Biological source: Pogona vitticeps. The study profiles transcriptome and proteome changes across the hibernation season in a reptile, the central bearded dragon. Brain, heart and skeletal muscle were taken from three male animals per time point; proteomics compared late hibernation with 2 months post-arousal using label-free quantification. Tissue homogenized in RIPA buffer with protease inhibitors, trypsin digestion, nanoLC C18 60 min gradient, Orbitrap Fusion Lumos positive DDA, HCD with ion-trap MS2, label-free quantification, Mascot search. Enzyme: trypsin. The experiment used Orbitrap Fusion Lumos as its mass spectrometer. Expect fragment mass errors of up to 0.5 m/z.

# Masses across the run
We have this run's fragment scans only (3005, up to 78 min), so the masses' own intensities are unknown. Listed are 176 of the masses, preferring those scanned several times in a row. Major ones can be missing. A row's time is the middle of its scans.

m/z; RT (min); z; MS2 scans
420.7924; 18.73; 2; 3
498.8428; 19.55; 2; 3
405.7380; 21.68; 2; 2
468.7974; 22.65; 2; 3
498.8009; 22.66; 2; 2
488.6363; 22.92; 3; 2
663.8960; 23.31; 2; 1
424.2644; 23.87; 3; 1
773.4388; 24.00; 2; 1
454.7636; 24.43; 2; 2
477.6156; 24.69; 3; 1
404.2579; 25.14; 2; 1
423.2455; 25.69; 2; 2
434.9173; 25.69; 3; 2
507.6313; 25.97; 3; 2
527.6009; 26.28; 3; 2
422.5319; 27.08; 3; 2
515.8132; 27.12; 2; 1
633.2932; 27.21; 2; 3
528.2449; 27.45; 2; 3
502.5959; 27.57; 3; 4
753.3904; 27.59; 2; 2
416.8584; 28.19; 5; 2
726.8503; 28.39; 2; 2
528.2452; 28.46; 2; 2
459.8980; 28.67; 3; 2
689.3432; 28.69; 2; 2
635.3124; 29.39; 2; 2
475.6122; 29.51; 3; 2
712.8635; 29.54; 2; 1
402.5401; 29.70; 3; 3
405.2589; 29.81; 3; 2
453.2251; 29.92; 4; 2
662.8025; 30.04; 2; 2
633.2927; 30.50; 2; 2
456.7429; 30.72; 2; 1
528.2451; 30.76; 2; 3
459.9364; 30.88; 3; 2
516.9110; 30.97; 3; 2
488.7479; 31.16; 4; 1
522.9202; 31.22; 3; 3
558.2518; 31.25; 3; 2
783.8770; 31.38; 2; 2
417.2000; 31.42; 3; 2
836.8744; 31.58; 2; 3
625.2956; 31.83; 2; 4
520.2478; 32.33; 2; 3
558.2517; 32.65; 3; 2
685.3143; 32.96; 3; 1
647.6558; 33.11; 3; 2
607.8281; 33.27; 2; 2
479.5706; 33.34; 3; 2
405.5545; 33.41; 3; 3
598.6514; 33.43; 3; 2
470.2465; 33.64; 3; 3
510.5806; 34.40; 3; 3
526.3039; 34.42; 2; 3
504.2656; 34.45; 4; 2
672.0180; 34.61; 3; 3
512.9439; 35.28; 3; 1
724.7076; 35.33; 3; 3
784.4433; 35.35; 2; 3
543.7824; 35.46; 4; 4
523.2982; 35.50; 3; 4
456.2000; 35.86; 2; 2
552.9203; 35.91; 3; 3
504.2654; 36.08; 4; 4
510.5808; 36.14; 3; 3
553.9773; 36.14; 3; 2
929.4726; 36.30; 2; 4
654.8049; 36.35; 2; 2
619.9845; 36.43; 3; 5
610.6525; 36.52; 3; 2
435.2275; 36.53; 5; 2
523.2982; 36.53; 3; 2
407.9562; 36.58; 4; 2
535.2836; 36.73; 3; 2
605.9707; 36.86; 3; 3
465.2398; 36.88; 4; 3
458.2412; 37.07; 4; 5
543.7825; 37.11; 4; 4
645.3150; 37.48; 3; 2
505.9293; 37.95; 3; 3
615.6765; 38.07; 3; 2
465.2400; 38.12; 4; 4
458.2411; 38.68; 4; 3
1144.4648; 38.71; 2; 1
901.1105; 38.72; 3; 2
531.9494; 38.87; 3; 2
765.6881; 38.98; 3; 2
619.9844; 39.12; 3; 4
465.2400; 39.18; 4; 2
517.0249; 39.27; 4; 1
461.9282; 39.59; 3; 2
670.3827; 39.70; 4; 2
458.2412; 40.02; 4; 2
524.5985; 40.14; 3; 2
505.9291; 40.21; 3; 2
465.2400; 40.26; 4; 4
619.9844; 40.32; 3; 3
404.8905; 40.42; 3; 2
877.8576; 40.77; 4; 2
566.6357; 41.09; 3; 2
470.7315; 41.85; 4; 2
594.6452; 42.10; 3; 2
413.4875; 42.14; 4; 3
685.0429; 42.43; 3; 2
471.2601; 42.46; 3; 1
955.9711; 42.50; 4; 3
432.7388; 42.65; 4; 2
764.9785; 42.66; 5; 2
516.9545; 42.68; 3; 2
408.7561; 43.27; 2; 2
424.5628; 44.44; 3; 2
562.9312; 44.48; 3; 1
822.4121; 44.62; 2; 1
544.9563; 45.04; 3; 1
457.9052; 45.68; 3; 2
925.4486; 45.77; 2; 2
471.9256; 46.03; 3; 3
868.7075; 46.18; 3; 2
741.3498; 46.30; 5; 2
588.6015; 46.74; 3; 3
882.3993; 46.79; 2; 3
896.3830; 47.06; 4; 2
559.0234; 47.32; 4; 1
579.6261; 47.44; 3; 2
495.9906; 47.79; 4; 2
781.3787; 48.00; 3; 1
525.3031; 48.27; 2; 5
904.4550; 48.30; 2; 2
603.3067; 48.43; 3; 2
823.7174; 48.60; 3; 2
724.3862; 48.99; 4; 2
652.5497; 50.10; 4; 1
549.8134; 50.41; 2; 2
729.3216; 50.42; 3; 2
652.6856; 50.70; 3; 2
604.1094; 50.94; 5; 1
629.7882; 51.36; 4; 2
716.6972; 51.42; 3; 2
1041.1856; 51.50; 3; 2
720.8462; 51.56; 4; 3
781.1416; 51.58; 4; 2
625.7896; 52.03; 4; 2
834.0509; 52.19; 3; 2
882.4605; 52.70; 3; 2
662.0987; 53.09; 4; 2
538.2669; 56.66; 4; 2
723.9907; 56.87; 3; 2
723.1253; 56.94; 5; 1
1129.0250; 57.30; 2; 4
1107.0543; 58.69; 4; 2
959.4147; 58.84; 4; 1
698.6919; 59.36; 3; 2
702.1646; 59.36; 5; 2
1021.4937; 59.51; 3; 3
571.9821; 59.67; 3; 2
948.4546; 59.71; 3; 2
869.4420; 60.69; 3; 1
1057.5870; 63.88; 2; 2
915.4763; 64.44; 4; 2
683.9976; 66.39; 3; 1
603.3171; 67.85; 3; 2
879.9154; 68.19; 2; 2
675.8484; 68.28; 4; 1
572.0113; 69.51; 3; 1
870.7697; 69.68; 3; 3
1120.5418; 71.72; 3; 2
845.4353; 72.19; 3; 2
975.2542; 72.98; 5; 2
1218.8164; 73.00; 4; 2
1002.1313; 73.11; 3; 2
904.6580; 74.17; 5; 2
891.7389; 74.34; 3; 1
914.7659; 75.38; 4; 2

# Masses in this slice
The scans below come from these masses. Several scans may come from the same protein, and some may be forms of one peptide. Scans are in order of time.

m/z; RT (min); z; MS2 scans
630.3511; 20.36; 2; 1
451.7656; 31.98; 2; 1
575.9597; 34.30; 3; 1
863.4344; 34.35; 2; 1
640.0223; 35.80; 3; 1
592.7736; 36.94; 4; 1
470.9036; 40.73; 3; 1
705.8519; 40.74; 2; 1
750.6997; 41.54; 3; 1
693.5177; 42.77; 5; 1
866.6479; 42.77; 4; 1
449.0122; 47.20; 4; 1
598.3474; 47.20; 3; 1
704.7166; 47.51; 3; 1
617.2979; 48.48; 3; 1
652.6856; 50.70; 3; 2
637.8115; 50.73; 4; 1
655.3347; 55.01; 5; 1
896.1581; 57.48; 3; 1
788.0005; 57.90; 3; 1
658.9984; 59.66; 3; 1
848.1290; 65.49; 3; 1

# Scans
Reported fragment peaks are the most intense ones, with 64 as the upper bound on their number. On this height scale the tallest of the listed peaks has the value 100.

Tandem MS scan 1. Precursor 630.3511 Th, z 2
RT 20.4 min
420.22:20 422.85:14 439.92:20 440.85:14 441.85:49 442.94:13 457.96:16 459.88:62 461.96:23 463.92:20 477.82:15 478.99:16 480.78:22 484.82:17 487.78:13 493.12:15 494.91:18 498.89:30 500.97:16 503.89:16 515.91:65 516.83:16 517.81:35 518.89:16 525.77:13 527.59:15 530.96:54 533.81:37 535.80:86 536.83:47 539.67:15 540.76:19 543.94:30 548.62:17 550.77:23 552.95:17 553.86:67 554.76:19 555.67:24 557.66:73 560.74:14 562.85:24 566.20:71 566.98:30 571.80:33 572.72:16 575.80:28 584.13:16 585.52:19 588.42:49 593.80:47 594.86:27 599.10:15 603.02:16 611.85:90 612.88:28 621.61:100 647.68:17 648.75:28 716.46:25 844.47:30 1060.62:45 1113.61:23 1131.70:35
Assignments: 420.22 = y4, 588.42 = y6 +PA, 716.46 = y7 +K, 844.47 = y8 +K, 422.85 = y8++, 1060.62 = y10 +SE, 530.96 = y10++, 1131.70 = y11 +A, 1113.61 = b11, 621.61 = parent-H2O++
Candidate peptides:
* KASEKKPASGEK - 99%

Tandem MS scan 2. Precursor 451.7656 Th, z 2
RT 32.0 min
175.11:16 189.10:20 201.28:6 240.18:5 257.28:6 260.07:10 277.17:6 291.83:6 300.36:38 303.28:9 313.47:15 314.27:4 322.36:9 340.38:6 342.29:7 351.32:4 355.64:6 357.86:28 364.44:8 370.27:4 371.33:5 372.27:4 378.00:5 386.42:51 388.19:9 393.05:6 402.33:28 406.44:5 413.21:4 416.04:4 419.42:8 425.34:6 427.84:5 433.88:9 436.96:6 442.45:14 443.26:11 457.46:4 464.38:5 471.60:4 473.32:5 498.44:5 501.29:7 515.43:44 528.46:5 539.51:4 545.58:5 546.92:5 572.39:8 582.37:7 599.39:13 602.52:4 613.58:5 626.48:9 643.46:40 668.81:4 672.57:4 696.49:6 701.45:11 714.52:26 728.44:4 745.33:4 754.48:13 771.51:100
Assignments: 175.11 = y1 +R, 303.28 = y2 +K, 402.33 = y3 +V, 515.43 = y4 +I, 643.46 = y5 +Q, 322.36 = y5++, 714.52 = y6 +A, 357.86 = y6++, 771.51 = y7 +G, 386.42 = y7++, 189.10 = b2 +MG, 260.07 = b3 +A, 388.19 = b4 +Q, 501.29 = b5 +I, 728.44 = b7 +VK, 498.44 = y4-NH3, 626.48 = y5-NH3, 696.49 = y6-H2O, 754.48 = y7-NH3, 370.27 = b4-H2O, 582.37 = b6-H2O, 473.32 = a5, 572.39 = a6
Candidate peptides:
* MGAQIVKR - 99%

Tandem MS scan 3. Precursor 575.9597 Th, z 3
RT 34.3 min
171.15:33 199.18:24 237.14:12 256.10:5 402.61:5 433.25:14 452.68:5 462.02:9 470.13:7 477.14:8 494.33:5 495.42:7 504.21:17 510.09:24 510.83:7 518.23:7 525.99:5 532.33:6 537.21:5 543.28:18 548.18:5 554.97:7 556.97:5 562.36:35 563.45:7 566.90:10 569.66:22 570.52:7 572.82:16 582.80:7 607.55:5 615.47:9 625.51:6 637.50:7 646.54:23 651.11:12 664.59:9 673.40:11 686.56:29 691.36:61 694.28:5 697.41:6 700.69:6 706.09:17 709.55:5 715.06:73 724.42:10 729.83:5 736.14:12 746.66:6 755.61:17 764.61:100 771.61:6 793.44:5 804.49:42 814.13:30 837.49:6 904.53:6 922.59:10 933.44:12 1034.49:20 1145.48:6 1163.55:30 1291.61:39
Assignments: 433.25 = y3 +ERE, 562.36 = y4 +E, 691.36 = y5 +E, 804.49 = y6 +L, 933.44 = y7 +E, 1034.49 = y8 +T, 1163.55 = y9 +E, 1291.61 = y10 +K, 646.54 = y10++, 715.06 = y11++ +H, 477.14 = y11+++, 764.61 = y12++ +V, 814.13 = y13++ +V, 543.28 = y13+++, 199.18 = b2 +VV, 563.45 = b5 +VHK, 793.44 = b7 +ET, 922.59 = b8 +E, 462.02 = b8++, 673.40 = y5-H2O, 637.50 = y10-H2O++, 706.09 = y11-H2O++, 755.61 = y12-H2O++, 904.53 = b8-H2O, 171.15 = a2, 510.09 = y12+++ or b9-NH3++
Candidate peptides:
* VVVHKETELEEERE - 99%

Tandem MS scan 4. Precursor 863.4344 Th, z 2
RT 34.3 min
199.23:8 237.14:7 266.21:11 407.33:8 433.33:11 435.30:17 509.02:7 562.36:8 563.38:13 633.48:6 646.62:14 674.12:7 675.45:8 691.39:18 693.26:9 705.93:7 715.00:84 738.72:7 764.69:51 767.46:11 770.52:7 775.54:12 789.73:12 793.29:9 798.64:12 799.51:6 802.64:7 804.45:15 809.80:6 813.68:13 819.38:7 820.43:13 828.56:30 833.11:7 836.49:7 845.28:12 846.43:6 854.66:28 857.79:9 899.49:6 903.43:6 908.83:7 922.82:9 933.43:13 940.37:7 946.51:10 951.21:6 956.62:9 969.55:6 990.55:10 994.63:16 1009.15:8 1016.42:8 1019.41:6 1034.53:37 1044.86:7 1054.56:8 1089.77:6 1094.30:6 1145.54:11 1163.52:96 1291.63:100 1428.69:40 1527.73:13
The same neutral mass as scan 3, in a different charge state and at about the same time. The peaks in common include scan 3's y6, y7, y8, y9, y10, y10++, y11++ and y12++.
Assignments: 433.33 = y3 +ERE, 562.36 = y4 +E, 691.39 = y5 +E, 804.45 = y6 +L, 933.43 = y7 +E, 1034.53 = y8 +T, 1163.52 = y9 +E, 1291.63 = y10 +K, 646.62 = y10++, 1428.69 = y11 +H, 715.00 = y11++, 1527.73 = y12 +V, 764.69 = y12++, 199.23 = b2 +VV, 435.30 = b4 +VH, 563.38 = b5 +K, 1016.42 = y8-H2O, 1145.54 = y9-H2O, 705.93 = y11-H2O++, 675.45 = b6-NH3, 775.54 = b7-H2O, 407.33 = a4, 854.66 = parent-H2O++
Candidate peptides:
* VVVHKETELEEERE - 99%

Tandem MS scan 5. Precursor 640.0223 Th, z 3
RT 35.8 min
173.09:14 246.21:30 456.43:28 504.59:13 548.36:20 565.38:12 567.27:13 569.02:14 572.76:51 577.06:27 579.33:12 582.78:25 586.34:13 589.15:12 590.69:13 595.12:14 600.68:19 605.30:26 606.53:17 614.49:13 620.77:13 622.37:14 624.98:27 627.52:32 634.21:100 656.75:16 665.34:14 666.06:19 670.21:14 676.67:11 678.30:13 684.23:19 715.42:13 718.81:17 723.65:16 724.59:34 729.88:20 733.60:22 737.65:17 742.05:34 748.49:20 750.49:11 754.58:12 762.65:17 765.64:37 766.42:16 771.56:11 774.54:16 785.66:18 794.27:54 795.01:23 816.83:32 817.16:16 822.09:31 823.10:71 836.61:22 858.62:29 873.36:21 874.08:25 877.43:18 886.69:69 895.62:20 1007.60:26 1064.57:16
Assignments: 589.15 = y5, 456.43 = y8++ +GHK, 620.77 = y11++ +SLE, 816.83 = y14++ +HRV, 873.36 = y15++ +L, 173.09 = b2 +TA, 579.33 = b5 +LHR, 678.30 = b6 +V, 765.64 = b7 +S, 1007.60 = b9 +LE, 504.59 = b9++, 1064.57 = b10 +G, 665.34 = b12++ +HK, 729.88 = b13++ +E, 822.09 = b15++ +IA, 886.69 = b16++ +E, 748.49 = y13++ or b7-NH3, 634.21 = parent-H2O+++
Candidate peptides:
* TALHRVSLEGHKEIAEK - 99%

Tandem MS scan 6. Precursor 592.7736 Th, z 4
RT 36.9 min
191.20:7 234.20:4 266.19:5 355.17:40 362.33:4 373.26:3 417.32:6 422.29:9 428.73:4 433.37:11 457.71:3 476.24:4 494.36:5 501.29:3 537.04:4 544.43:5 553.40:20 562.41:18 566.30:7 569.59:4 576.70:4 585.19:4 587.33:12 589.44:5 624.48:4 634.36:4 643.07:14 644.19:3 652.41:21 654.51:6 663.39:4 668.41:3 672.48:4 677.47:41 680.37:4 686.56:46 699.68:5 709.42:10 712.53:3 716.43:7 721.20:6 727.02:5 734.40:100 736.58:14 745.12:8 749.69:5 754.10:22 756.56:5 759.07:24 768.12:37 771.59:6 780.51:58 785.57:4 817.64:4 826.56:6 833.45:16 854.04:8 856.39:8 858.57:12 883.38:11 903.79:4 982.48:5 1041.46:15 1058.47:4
Assignments: no ion series assigned
Candidate peptides: unknown

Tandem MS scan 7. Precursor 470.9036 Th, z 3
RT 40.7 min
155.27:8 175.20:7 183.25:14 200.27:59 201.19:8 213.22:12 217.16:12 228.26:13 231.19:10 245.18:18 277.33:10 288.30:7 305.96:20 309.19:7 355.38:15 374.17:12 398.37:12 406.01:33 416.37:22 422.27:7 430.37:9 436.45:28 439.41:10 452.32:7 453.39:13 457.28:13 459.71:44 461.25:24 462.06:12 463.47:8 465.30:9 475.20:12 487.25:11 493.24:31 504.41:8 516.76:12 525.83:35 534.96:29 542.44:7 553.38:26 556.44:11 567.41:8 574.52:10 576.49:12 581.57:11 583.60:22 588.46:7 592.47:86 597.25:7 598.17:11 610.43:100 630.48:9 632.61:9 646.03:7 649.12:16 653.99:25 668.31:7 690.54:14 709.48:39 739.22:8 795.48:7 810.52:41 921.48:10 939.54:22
Assignments: 175.20 = y1 +R, 288.30 = y2 +L, 416.37 = y3 +Q, 553.38 = y4 +H, 277.33 = y4++, 610.43 = y5 +G, 305.96 = y5++, 709.48 = y6 +V, 355.38 = y6++, 810.52 = y7 +T, 406.01 = y7++, 939.54 = y8 +E, 534.96 = y9++ +E, 592.47 = y10++ +D, 649.12 = y11++ +L, 228.26 = b2 +NL, 525.83 = y9-H2O++, 200.27 = a2, 465.30 = parent-H2O+++
Candidate peptides:
* NLDEETVGHQLR - 99%

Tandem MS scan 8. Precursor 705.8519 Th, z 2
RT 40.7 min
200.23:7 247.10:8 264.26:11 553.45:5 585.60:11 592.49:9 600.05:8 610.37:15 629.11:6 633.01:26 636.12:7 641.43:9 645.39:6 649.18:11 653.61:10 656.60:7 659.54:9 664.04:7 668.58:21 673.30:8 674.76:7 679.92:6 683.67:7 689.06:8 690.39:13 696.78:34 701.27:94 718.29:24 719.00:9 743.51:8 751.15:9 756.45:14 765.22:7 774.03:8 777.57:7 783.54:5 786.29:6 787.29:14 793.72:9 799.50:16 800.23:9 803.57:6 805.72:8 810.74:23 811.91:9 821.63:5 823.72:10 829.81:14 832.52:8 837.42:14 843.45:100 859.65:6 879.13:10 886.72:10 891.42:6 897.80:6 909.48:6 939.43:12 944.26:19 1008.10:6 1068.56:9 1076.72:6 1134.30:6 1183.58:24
Same neutral mass as scan 7, at another charge and at about the same time. Recurring here: that scan's y4, y5, y8 and y11++.
Assignments: 553.45 = y4, 610.37 = y5 +G, 939.43 = y8 +ETV, 1068.56 = y9 +E, 1183.58 = y10 +D, 649.18 = y11++ +L, 783.54 = b7-H2O, 200.23 = a2, 592.49 = y10++ or y5-H2O, 696.78 = parent-H2O++
Candidate peptides:
* NLDEETVGHQLR - 90%

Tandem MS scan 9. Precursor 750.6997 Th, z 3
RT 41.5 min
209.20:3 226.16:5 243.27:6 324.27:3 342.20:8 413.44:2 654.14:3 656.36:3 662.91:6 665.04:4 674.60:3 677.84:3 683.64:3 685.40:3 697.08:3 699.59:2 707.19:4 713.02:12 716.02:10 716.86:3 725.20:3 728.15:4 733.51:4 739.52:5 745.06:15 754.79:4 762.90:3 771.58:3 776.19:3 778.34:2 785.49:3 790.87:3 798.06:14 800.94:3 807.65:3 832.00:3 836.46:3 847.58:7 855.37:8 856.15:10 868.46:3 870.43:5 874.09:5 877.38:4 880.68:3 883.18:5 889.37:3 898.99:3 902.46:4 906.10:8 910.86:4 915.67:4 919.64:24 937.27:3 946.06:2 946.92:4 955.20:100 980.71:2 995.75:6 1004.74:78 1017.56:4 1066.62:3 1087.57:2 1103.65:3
Assignments: 1017.56 = y8, 798.06 = y14++, 919.64 = y16++ +QD, 955.20 = y17++ +A, 1004.74 = y18++ +V, 713.02 = y19+++ +K, 243.27 = b2 +NK, 342.20 = b3 +V, 656.36 = b6 +AQD, 685.40 = y5-H2O, 226.16 = b2-NH3, 324.27 = b3-H2O, 745.06 = parent-H2O+++
Candidate peptides:
* NKVAQDSNAAFSNLSENRER - 99%

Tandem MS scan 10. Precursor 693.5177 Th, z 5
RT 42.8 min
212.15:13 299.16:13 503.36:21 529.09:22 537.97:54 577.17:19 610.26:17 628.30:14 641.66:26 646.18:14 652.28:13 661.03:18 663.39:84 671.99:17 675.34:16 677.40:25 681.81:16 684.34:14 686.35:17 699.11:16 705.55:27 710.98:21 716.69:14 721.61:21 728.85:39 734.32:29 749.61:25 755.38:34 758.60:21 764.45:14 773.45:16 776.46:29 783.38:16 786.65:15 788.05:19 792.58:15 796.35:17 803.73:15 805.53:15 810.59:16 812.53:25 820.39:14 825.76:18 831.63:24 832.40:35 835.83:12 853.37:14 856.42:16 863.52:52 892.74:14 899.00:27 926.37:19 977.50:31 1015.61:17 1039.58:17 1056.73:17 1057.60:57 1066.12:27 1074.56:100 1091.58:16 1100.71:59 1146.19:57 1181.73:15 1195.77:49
Assignments: 503.36 = y4, 663.39 = y5 +C[+57.0215], 776.46 = y6 +I, 863.52 = y7 +S, 977.50 = y8 +N, 1074.56 = y9 +P, 537.97 = y9++, 1091.58 = y19++, 926.37 = b8, 1039.58 = b9 +I, 786.65 = b13++, 1015.61 = b18++, 1066.12 = b19++ +T, 1146.19 = b20++ +C[+57.0215], 1195.77 = b21++ +V
Candidate peptides:
* AHKQVC[+57.0215]SDINEC[+57.0215]ESGRGTTC[+57.0215]VPNSIC[+57.0215]INTR - 99%

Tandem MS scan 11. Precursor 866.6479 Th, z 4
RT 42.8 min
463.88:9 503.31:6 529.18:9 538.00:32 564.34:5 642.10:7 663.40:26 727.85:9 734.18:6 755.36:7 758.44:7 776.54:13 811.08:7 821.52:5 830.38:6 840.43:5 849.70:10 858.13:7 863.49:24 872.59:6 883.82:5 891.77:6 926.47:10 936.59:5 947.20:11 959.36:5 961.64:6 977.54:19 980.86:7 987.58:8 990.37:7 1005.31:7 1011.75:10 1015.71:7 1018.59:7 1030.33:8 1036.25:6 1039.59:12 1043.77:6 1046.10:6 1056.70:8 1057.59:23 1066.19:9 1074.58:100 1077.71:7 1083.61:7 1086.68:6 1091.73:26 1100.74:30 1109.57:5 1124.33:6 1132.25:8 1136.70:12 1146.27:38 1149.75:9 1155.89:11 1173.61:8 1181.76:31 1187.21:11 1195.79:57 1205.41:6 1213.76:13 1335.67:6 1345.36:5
Same neutral mass as scan 10, in a different charge state and at about the same time. The peaks in common include that scan's y4, y5, y6, y7, y8, y9, y9++ and y19++.
Assignments: 503.31 = y4, 663.40 = y5 +C[+57.0215], 776.54 = y6 +I, 863.49 = y7 +S, 977.54 = y8 +N, 1074.58 = y9 +P, 538.00 = y9++, 1173.61 = y10 +V, 947.20 = y17++, 1011.75 = y18++ +E, 1091.73 = y19++ +C[+57.0215], 1155.89 = y20++ +E, 564.34 = b5, 926.47 = b8 +C[+57.0215]SD, 463.88 = b8++, 1039.59 = b9 +I, 936.59 = b16++, 1015.71 = b18++ +GT, 1066.19 = b19++ +T, 1146.27 = b20++ +C[+57.0215], 1195.79 = b21++ +V, 758.44 = y6-H2O, 1335.67 = b24-H2O++
Candidate peptides:
* AHKQVC[+57.0215]SDINEC[+57.0215]ESGRGTTC[+57.0215]VPNSIC[+57.0215]INTR - 99%

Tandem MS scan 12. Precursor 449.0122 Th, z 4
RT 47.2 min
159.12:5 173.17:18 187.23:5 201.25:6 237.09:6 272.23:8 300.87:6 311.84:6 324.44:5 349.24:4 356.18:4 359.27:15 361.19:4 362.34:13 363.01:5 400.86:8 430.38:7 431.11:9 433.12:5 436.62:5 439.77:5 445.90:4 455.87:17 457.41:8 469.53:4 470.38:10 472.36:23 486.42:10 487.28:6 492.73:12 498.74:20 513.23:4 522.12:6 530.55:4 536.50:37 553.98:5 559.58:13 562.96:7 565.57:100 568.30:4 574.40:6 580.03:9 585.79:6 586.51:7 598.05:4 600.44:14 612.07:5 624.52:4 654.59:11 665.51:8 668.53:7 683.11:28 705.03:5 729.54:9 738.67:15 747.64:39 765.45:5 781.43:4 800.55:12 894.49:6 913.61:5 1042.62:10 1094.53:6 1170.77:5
Assignments: 359.27 = y3 +LAR, 472.36 = y4 +L, 600.44 = y5 +K, 300.87 = y5++, 729.54 = y6 +E, 800.55 = y7 +A, 400.86 = y7++, 913.61 = y8 +I, 457.41 = y8++, 1042.62 = y9 +E, 1170.77 = y10 +K, 654.59 = y11++ +H, 683.11 = y12++ +G, 455.87 = y12+++, 747.64 = y13++ +E, 498.74 = y13+++, 536.50 = y14+++ +L, 565.57 = y15+++ +S, 187.23 = b2 +VS, 486.42 = b5 +LEG, 738.67 = y13-H2O++, 765.45 = b14-H2O++, 159.12 = a2, 272.23 = a3
Candidate peptides:
* VSLEGHKEIAEKLLAR - 99%

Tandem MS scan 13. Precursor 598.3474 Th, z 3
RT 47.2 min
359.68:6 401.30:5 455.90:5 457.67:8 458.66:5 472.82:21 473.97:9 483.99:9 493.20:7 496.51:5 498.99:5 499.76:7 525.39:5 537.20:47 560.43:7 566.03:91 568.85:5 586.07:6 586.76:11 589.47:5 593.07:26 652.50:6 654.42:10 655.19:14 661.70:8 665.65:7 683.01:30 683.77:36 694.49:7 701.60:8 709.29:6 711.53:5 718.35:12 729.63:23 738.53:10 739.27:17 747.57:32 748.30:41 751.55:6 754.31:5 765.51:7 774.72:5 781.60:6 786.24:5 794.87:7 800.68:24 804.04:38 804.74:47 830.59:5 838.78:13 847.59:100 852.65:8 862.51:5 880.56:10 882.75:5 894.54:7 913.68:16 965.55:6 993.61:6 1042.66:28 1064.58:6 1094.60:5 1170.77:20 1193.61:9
Same neutral mass as scan 12, at another charge and at about the same time. Recurring here: scan 12's y7, y8, y8++, y9, y10, y11++, y12++ and y13++.
Assignments: 729.63 = y6, 800.68 = y7 +A, 913.68 = y8 +I, 457.67 = y8++, 1042.66 = y9 +E, 1170.77 = y10 +K, 586.07 = y10++, 654.42 = y11++ +H, 683.01 = y12++ +G, 747.57 = y13++ +E, 804.04 = y14++ +L, 847.59 = y15++ +S, 751.55 = b7, 880.56 = b8 +E, 993.61 = b9 +I, 1064.58 = b10 +A, 1193.61 = b11 +E, 661.70 = b12++ +K, 718.35 = b13++ +L, 774.72 = b14++ +L, 711.53 = y6-H2O, 738.53 = y13-H2O++, 838.78 = y15-H2O++, 862.51 = b8-H2O
Candidate peptides:
* VSLEGHKEIAEKLLAR - 99%

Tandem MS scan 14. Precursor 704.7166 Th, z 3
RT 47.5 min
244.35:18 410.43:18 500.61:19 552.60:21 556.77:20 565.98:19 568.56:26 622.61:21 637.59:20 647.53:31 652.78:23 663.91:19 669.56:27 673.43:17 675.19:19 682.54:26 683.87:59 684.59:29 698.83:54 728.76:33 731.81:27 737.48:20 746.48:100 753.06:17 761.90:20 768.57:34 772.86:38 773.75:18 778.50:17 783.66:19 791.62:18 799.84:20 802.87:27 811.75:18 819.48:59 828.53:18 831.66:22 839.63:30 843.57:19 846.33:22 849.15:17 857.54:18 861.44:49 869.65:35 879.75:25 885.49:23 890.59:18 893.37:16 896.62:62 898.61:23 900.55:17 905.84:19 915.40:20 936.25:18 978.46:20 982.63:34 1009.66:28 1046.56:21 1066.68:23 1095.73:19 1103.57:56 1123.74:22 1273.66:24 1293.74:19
Assignments: 746.48 = y6, 861.44 = y7 +D, 1046.56 = y9 +GK, 1103.57 = y10 +G, 552.60 = y10++, 1273.66 = y12 +GL, 637.59 = y12++, 772.86 = y15++ +TVA, 978.46 = y20++, 568.56 = b6, 669.56 = b7 +T, 768.57 = b8 +V, 839.63 = b9 +A, 896.62 = b10 +G, 1009.66 = b11 +L, 1066.68 = b12 +G, 1123.74 = b13 +G, 683.87 = b15++ +KD, 846.33 = b18++ +PVQ, 849.15 = y17-H2O++, 675.19 = b15-H2O++, 698.83 = parent-H2O+++
Candidate peptides:
* RAGIAVTVAGLGGKDPVQC[+57.0215]SR - 99%

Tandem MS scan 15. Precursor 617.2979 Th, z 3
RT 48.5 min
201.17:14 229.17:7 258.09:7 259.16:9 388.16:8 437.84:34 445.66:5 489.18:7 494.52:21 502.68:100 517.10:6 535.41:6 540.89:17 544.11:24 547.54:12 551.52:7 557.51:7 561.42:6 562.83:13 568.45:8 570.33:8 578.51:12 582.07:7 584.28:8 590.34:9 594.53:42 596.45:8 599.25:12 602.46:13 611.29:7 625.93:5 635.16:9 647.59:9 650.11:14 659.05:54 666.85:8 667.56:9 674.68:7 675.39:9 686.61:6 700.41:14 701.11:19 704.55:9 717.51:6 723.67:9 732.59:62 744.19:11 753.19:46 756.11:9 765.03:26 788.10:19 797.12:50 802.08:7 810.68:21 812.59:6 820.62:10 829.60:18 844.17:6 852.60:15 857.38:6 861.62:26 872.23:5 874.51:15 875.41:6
Assignments: 561.42 = y4, 874.51 = y7 +PTD, 437.84 = y7++, 494.52 = y8++ +I, 544.11 = y9++ +V, 594.53 = y10++ +T, 659.05 = y11++ +E, 732.59 = y12++ +M[+15.9949], 797.12 = y13++ +E, 861.62 = y14++ +E, 258.09 = b3 +GAE, 829.60 = b15-H2O++, 875.41 = y7 M+1
Candidate peptides:
* GAEEM[+15.9949]ETVIPTDVMRR - 98%

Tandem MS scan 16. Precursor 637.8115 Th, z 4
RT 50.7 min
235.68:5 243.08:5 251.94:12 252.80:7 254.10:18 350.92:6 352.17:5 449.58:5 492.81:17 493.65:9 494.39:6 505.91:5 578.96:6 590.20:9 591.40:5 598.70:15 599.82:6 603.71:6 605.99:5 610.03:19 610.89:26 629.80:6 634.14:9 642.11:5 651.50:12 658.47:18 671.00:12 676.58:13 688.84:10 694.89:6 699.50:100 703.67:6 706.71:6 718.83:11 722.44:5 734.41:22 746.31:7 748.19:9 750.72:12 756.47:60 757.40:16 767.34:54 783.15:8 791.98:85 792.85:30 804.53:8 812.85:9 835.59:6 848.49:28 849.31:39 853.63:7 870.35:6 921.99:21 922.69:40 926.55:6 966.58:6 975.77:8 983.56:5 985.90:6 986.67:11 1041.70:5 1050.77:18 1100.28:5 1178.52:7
Assignments: 722.44 = y5, 983.56 = y7 +TC[+57.0215], 756.47 = y13++, 791.98 = y14++ +A, 848.49 = y15++ +L, 921.99 = y16++ +F, 985.90 = y17++ +K, 1050.77 = y18++ +E, 853.63 = b7, 966.58 = b8 +L, 634.14 = b12++, 835.59 = b7-H2O
Candidate peptides:
* LHVVEKFLADGGSPDTC[+57.0215]DEFRR - 99%

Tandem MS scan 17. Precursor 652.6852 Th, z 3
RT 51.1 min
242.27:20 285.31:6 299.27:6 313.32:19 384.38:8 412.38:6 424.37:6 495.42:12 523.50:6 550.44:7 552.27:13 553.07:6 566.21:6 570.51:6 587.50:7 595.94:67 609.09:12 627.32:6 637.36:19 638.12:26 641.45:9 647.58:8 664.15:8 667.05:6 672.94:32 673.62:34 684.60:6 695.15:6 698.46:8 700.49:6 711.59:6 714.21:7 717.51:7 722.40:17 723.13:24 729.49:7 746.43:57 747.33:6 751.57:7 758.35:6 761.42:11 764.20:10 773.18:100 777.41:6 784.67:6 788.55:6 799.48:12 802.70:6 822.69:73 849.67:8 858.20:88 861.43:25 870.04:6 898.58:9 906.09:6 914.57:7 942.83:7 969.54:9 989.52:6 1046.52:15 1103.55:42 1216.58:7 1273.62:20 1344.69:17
Relative to scan 14, the neutral mass is about 156.09 Da lighter. Shared peaks include scan 14's y6, y7, y9, y10, y10++, y12, y12++ and y15++. Moved by the same mass: scan 14's b6 to 412.38 (b5 here).
Assignments: 746.43 = y6, 861.43 = y7 +D, 989.52 = y8 +K, 1046.52 = y9 +G, 1103.55 = y10 +G, 552.27 = y10++, 1216.58 = y11 +L, 609.09 = y11++, 1273.62 = y12 +G, 637.36 = y12++, 1344.69 = y13 +A, 672.94 = y13++, 773.18 = y15++ +TV, 822.69 = y16++ +V, 858.20 = y17++ +A, 914.57 = y18++ +I, 242.27 = b3 +AGI, 313.32 = b4 +A, 412.38 = b5 +V, 384.38 = a5, 495.42 = y8++ or b6-H2O, 722.40 = y14++ or b9-H2O, 747.33 = y6 M+1
Candidate peptides:
* AGIAVTVAGLGGKDPVQC[+57.0215]SR - 99%

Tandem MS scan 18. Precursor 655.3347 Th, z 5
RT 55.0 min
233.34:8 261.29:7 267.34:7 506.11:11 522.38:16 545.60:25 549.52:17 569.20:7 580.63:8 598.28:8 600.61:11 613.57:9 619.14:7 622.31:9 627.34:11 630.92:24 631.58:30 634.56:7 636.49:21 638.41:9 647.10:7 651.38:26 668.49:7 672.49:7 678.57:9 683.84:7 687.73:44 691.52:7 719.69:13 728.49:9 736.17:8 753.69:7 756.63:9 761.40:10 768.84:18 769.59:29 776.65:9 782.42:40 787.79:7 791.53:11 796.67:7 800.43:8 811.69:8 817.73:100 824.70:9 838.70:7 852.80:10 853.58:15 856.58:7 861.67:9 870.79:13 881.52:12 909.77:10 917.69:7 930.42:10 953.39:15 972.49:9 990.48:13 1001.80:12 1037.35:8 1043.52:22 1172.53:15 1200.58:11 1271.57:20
Assignments: 549.52 = y10++, 630.92 = y11++ +Y, 687.73 = y12++ +L, 817.73 = y14++ +PY, 852.80 = y15++ +A, 569.20 = y15+++, 909.77 = y16++ +L, 1001.80 = y18++ +PS, 1037.35 = y19++ +A, 861.67 = y24+++, 990.48 = b9, 1200.58 = b11 +PI, 1271.57 = b12 +A, 636.49 = b12++, 728.49 = b14++ +PS, 598.28 = y5-H2O, 972.49 = b9-H2O, 1172.53 = a11, 953.39 = y8 or y17++
Candidate peptides:
* C[+57.0215]SAEDKPTTPIAPSLAPYLYSGSHLPRTSR - 90%

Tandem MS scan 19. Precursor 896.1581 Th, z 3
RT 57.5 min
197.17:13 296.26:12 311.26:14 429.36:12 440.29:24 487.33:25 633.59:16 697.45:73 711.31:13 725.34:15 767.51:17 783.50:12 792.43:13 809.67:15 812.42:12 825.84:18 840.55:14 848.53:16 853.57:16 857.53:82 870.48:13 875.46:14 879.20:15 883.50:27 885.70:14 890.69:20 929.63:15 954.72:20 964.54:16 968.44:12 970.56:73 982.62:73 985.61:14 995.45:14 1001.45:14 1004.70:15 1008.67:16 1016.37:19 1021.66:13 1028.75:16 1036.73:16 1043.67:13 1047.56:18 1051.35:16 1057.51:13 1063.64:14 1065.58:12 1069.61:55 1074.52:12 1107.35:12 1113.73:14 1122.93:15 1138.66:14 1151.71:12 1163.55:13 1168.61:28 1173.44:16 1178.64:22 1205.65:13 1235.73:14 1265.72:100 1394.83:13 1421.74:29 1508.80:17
Assignments: 487.33 = y4, 697.45 = y6 +PL, 857.53 = y7 +C[+57.0215], 429.36 = y7++, 970.56 = y8 +I, 1069.61 = y9 +V, 1168.61 = y10 +V, 1265.72 = y11 +P, 633.59 = y11++, 1394.83 = y12 +E, 1508.80 = y13 +N, 725.34 = b7, 812.42 = b8 +S, 883.50 = b9 +A, 982.62 = b10 +V, 1421.74 = b14, 711.31 = b14++, 809.67 = b16++ +PV, 995.45 = b19++ +VIC[+57.0215], 296.26 = b3-NH3, 964.54 = b10-H2O, 1178.64 = b12 or y22-H2O++
Candidate peptides:
* SKPELAVSAVPVNEPVVIC[+57.0215]PLPQSR - 99%

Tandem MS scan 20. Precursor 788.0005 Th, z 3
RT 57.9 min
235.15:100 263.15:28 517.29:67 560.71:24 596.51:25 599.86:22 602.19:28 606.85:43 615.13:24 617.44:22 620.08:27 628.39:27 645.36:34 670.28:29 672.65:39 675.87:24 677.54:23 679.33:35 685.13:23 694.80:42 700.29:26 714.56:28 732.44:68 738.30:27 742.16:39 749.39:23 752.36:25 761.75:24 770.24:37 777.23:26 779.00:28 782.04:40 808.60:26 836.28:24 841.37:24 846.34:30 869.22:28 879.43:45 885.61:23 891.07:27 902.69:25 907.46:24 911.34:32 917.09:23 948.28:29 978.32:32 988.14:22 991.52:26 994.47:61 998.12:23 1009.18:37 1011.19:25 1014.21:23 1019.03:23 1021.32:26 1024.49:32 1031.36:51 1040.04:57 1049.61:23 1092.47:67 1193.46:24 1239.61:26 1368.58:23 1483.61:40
Assignments: 517.29 = y4, 645.36 = y5 +Q, 732.44 = y6 +S, 879.43 = y7 +F, 994.47 = y8 +D, 846.34 = b8, 1092.47 = b10 +MD, 1239.61 = b11 +F, 1368.58 = b12 +E, 1483.61 = b13 +D, 742.16 = b13++, 628.39 = y5-NH3, 675.87 = b12-H2O++, 782.04 = parent-H2O+++
Candidate peptides:
* SGFERPGDMDFEDFSQPMNR - 90%

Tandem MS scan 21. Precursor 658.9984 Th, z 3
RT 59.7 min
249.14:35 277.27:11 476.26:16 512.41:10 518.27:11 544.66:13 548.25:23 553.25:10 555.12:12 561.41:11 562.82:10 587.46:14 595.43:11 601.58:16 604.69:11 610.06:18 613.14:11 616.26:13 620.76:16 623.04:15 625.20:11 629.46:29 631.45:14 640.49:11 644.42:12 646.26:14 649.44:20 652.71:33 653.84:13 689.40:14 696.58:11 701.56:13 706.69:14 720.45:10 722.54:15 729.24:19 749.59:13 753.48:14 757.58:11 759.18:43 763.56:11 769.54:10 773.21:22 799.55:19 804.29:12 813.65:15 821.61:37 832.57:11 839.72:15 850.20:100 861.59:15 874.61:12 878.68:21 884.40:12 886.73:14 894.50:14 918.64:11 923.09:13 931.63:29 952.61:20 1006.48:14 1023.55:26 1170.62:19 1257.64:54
Assignments: 476.26 = y4, 722.54 = y6 +FV, 1170.62 = y10, 1257.64 = y11 +S, 629.46 = y11++, 773.21 = y14++ +SSI, 821.61 = y15++ +P, 850.20 = y16++ +G, 931.63 = y17++ +Y, 277.27 = b2 +LY, 518.27 = b5 +GPS, 249.14 = a2, 512.41 = y9++ or b10++, 952.61 = b9 or y8, 1023.55 = y9 or b10, 652.71 = parent-H2O+++
Candidate peptides:
* LYGPSSISFADDFVKNSK - 99%

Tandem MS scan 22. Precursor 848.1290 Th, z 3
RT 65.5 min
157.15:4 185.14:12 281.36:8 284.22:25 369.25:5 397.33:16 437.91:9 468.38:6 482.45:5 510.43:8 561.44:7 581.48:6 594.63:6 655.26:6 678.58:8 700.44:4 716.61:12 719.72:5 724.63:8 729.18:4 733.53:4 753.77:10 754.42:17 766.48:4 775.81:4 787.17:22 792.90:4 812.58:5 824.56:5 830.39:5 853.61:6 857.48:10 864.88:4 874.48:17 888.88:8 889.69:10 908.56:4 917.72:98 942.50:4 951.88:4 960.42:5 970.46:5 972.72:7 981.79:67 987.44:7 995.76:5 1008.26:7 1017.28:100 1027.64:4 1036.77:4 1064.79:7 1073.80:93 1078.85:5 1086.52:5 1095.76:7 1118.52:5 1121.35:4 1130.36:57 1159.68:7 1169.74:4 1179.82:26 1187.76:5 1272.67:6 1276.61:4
Against scan 15, the neutral mass is about 692.49 Da heavier. Recurring here: scan 15's y4, y7 and y7++.
Assignments: 561.44 = y4, 281.36 = y4++, 874.48 = y7 +PTD, 437.91 = y7++, 1187.76 = y10 +TVI, 724.63 = y12++ +ME, 853.61 = y14++ +EE, 888.88 = y15++ +A, 917.72 = y16++ +G, 981.79 = y17++ +K, 1017.28 = y18++ +A, 1073.80 = y19++ +L, 1130.36 = y20++ +I, 753.77 = y20+++, 1179.82 = y21++ +V, 787.17 = y21+++, 185.14 = b2 +AL, 284.22 = b3 +V, 397.33 = b4 +I, 510.43 = b5 +L, 581.48 = b6 +A, 766.48 = b8 +KG, 1095.76 = b11 +AEE, 678.58 = b13++ +ME, 857.48 = y7-NH3, 1169.74 = y10-H2O
Candidate peptides:
* ALVILAKGAEEMETVIPTDVMRR - 99%

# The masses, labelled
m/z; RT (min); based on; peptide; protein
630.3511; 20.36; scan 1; KASEKKPASGEK; SERPINH1
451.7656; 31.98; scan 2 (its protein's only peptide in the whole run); MGAQIVKR; ANK1 (rests on one peptide)
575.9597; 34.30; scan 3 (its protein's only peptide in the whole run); VVVHKETELEEERE; EPB41L2 (rests on one peptide)
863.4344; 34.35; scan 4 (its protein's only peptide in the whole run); VVVHKETELEEERE; EPB41L2 (rests on one peptide)
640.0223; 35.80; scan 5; TALHRVSLEGHKEIAEK; ANKRD2
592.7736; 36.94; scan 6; unlabelled; -
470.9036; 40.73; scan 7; NLDEETVGHQLR; PPP1R12B
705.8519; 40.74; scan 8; NLDEETVGHQLR; PPP1R12B
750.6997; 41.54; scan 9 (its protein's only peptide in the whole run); NKVAQDSNAAFSNLSENRER; MYPN (rests on one peptide)
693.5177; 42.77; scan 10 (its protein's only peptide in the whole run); AHKQVC[+57.0215]SDINEC[+57.0215]ESGRGTTC[+57.0215]VPNSIC[+57.0215]INTR; COMP (rests on one peptide)
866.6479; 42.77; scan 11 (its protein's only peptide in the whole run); AHKQVC[+57.0215]SDINEC[+57.0215]ESGRGTTC[+57.0215]VPNSIC[+57.0215]INTR; COMP (rests on one peptide)
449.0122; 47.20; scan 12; VSLEGHKEIAEKLLAR; ANKRD2
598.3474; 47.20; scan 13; VSLEGHKEIAEKLLAR; ANKRD2
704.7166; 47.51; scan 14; RAGIAVTVAGLGGKDPVQC[+57.0215]SR; PARK7
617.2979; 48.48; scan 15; GAEEM[+15.9949]ETVIPTDVMRR; PARK7
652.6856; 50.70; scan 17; AGIAVTVAGLGGKDPVQC[+57.0215]SR; PARK7
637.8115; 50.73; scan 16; LHVVEKFLADGGSPDTC[+57.0215]DEFRR; ANKRD2
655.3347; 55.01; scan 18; C[+57.0215]SAEDKPTTPIAPSLAPYLYSGSHLPRTSR; PPP1R12B
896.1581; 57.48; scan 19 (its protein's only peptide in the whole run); SKPELAVSAVPVNEPVVIC[+57.0215]PLPQSR; MRPL50 (rests on one peptide)
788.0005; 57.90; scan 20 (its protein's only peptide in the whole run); SGFERPGDMDFEDFSQPMNR; TRIP10 (rests on one peptide)
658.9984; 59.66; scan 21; LYGPSSISFADDFVKNSK; SERPINH1
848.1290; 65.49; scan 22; ALVILAKGAEEMETVIPTDVMRR; PARK7

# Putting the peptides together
- Scans 1 and 21: 2 peptides of Serpin H1 (SERPINH1, A0ABM5FVX0). These scans cover residues 22-33 and 133-150 of its 417 residues.
- Scans 5, 12, 13 and 16: 3 peptides of Ankyrin repeat domain-containing protein 2 (ANKRD2, A0A6J0V636). These scans cover residues 129-171 of its 311 residues.
- Scans 7, 8 and 18: 2 peptides of Protein phosphatase 1 regulatory subunit (PPP1R12B, A0A6J0SPH2). These scans cover residues 763-804 of its 1048 residues.
- Scans 14, 15, 17 and 22: 4 peptides of protein deglycase (PARK7, A0A6J0U6X8). These scans cover residues 6-48 of its 189 residues.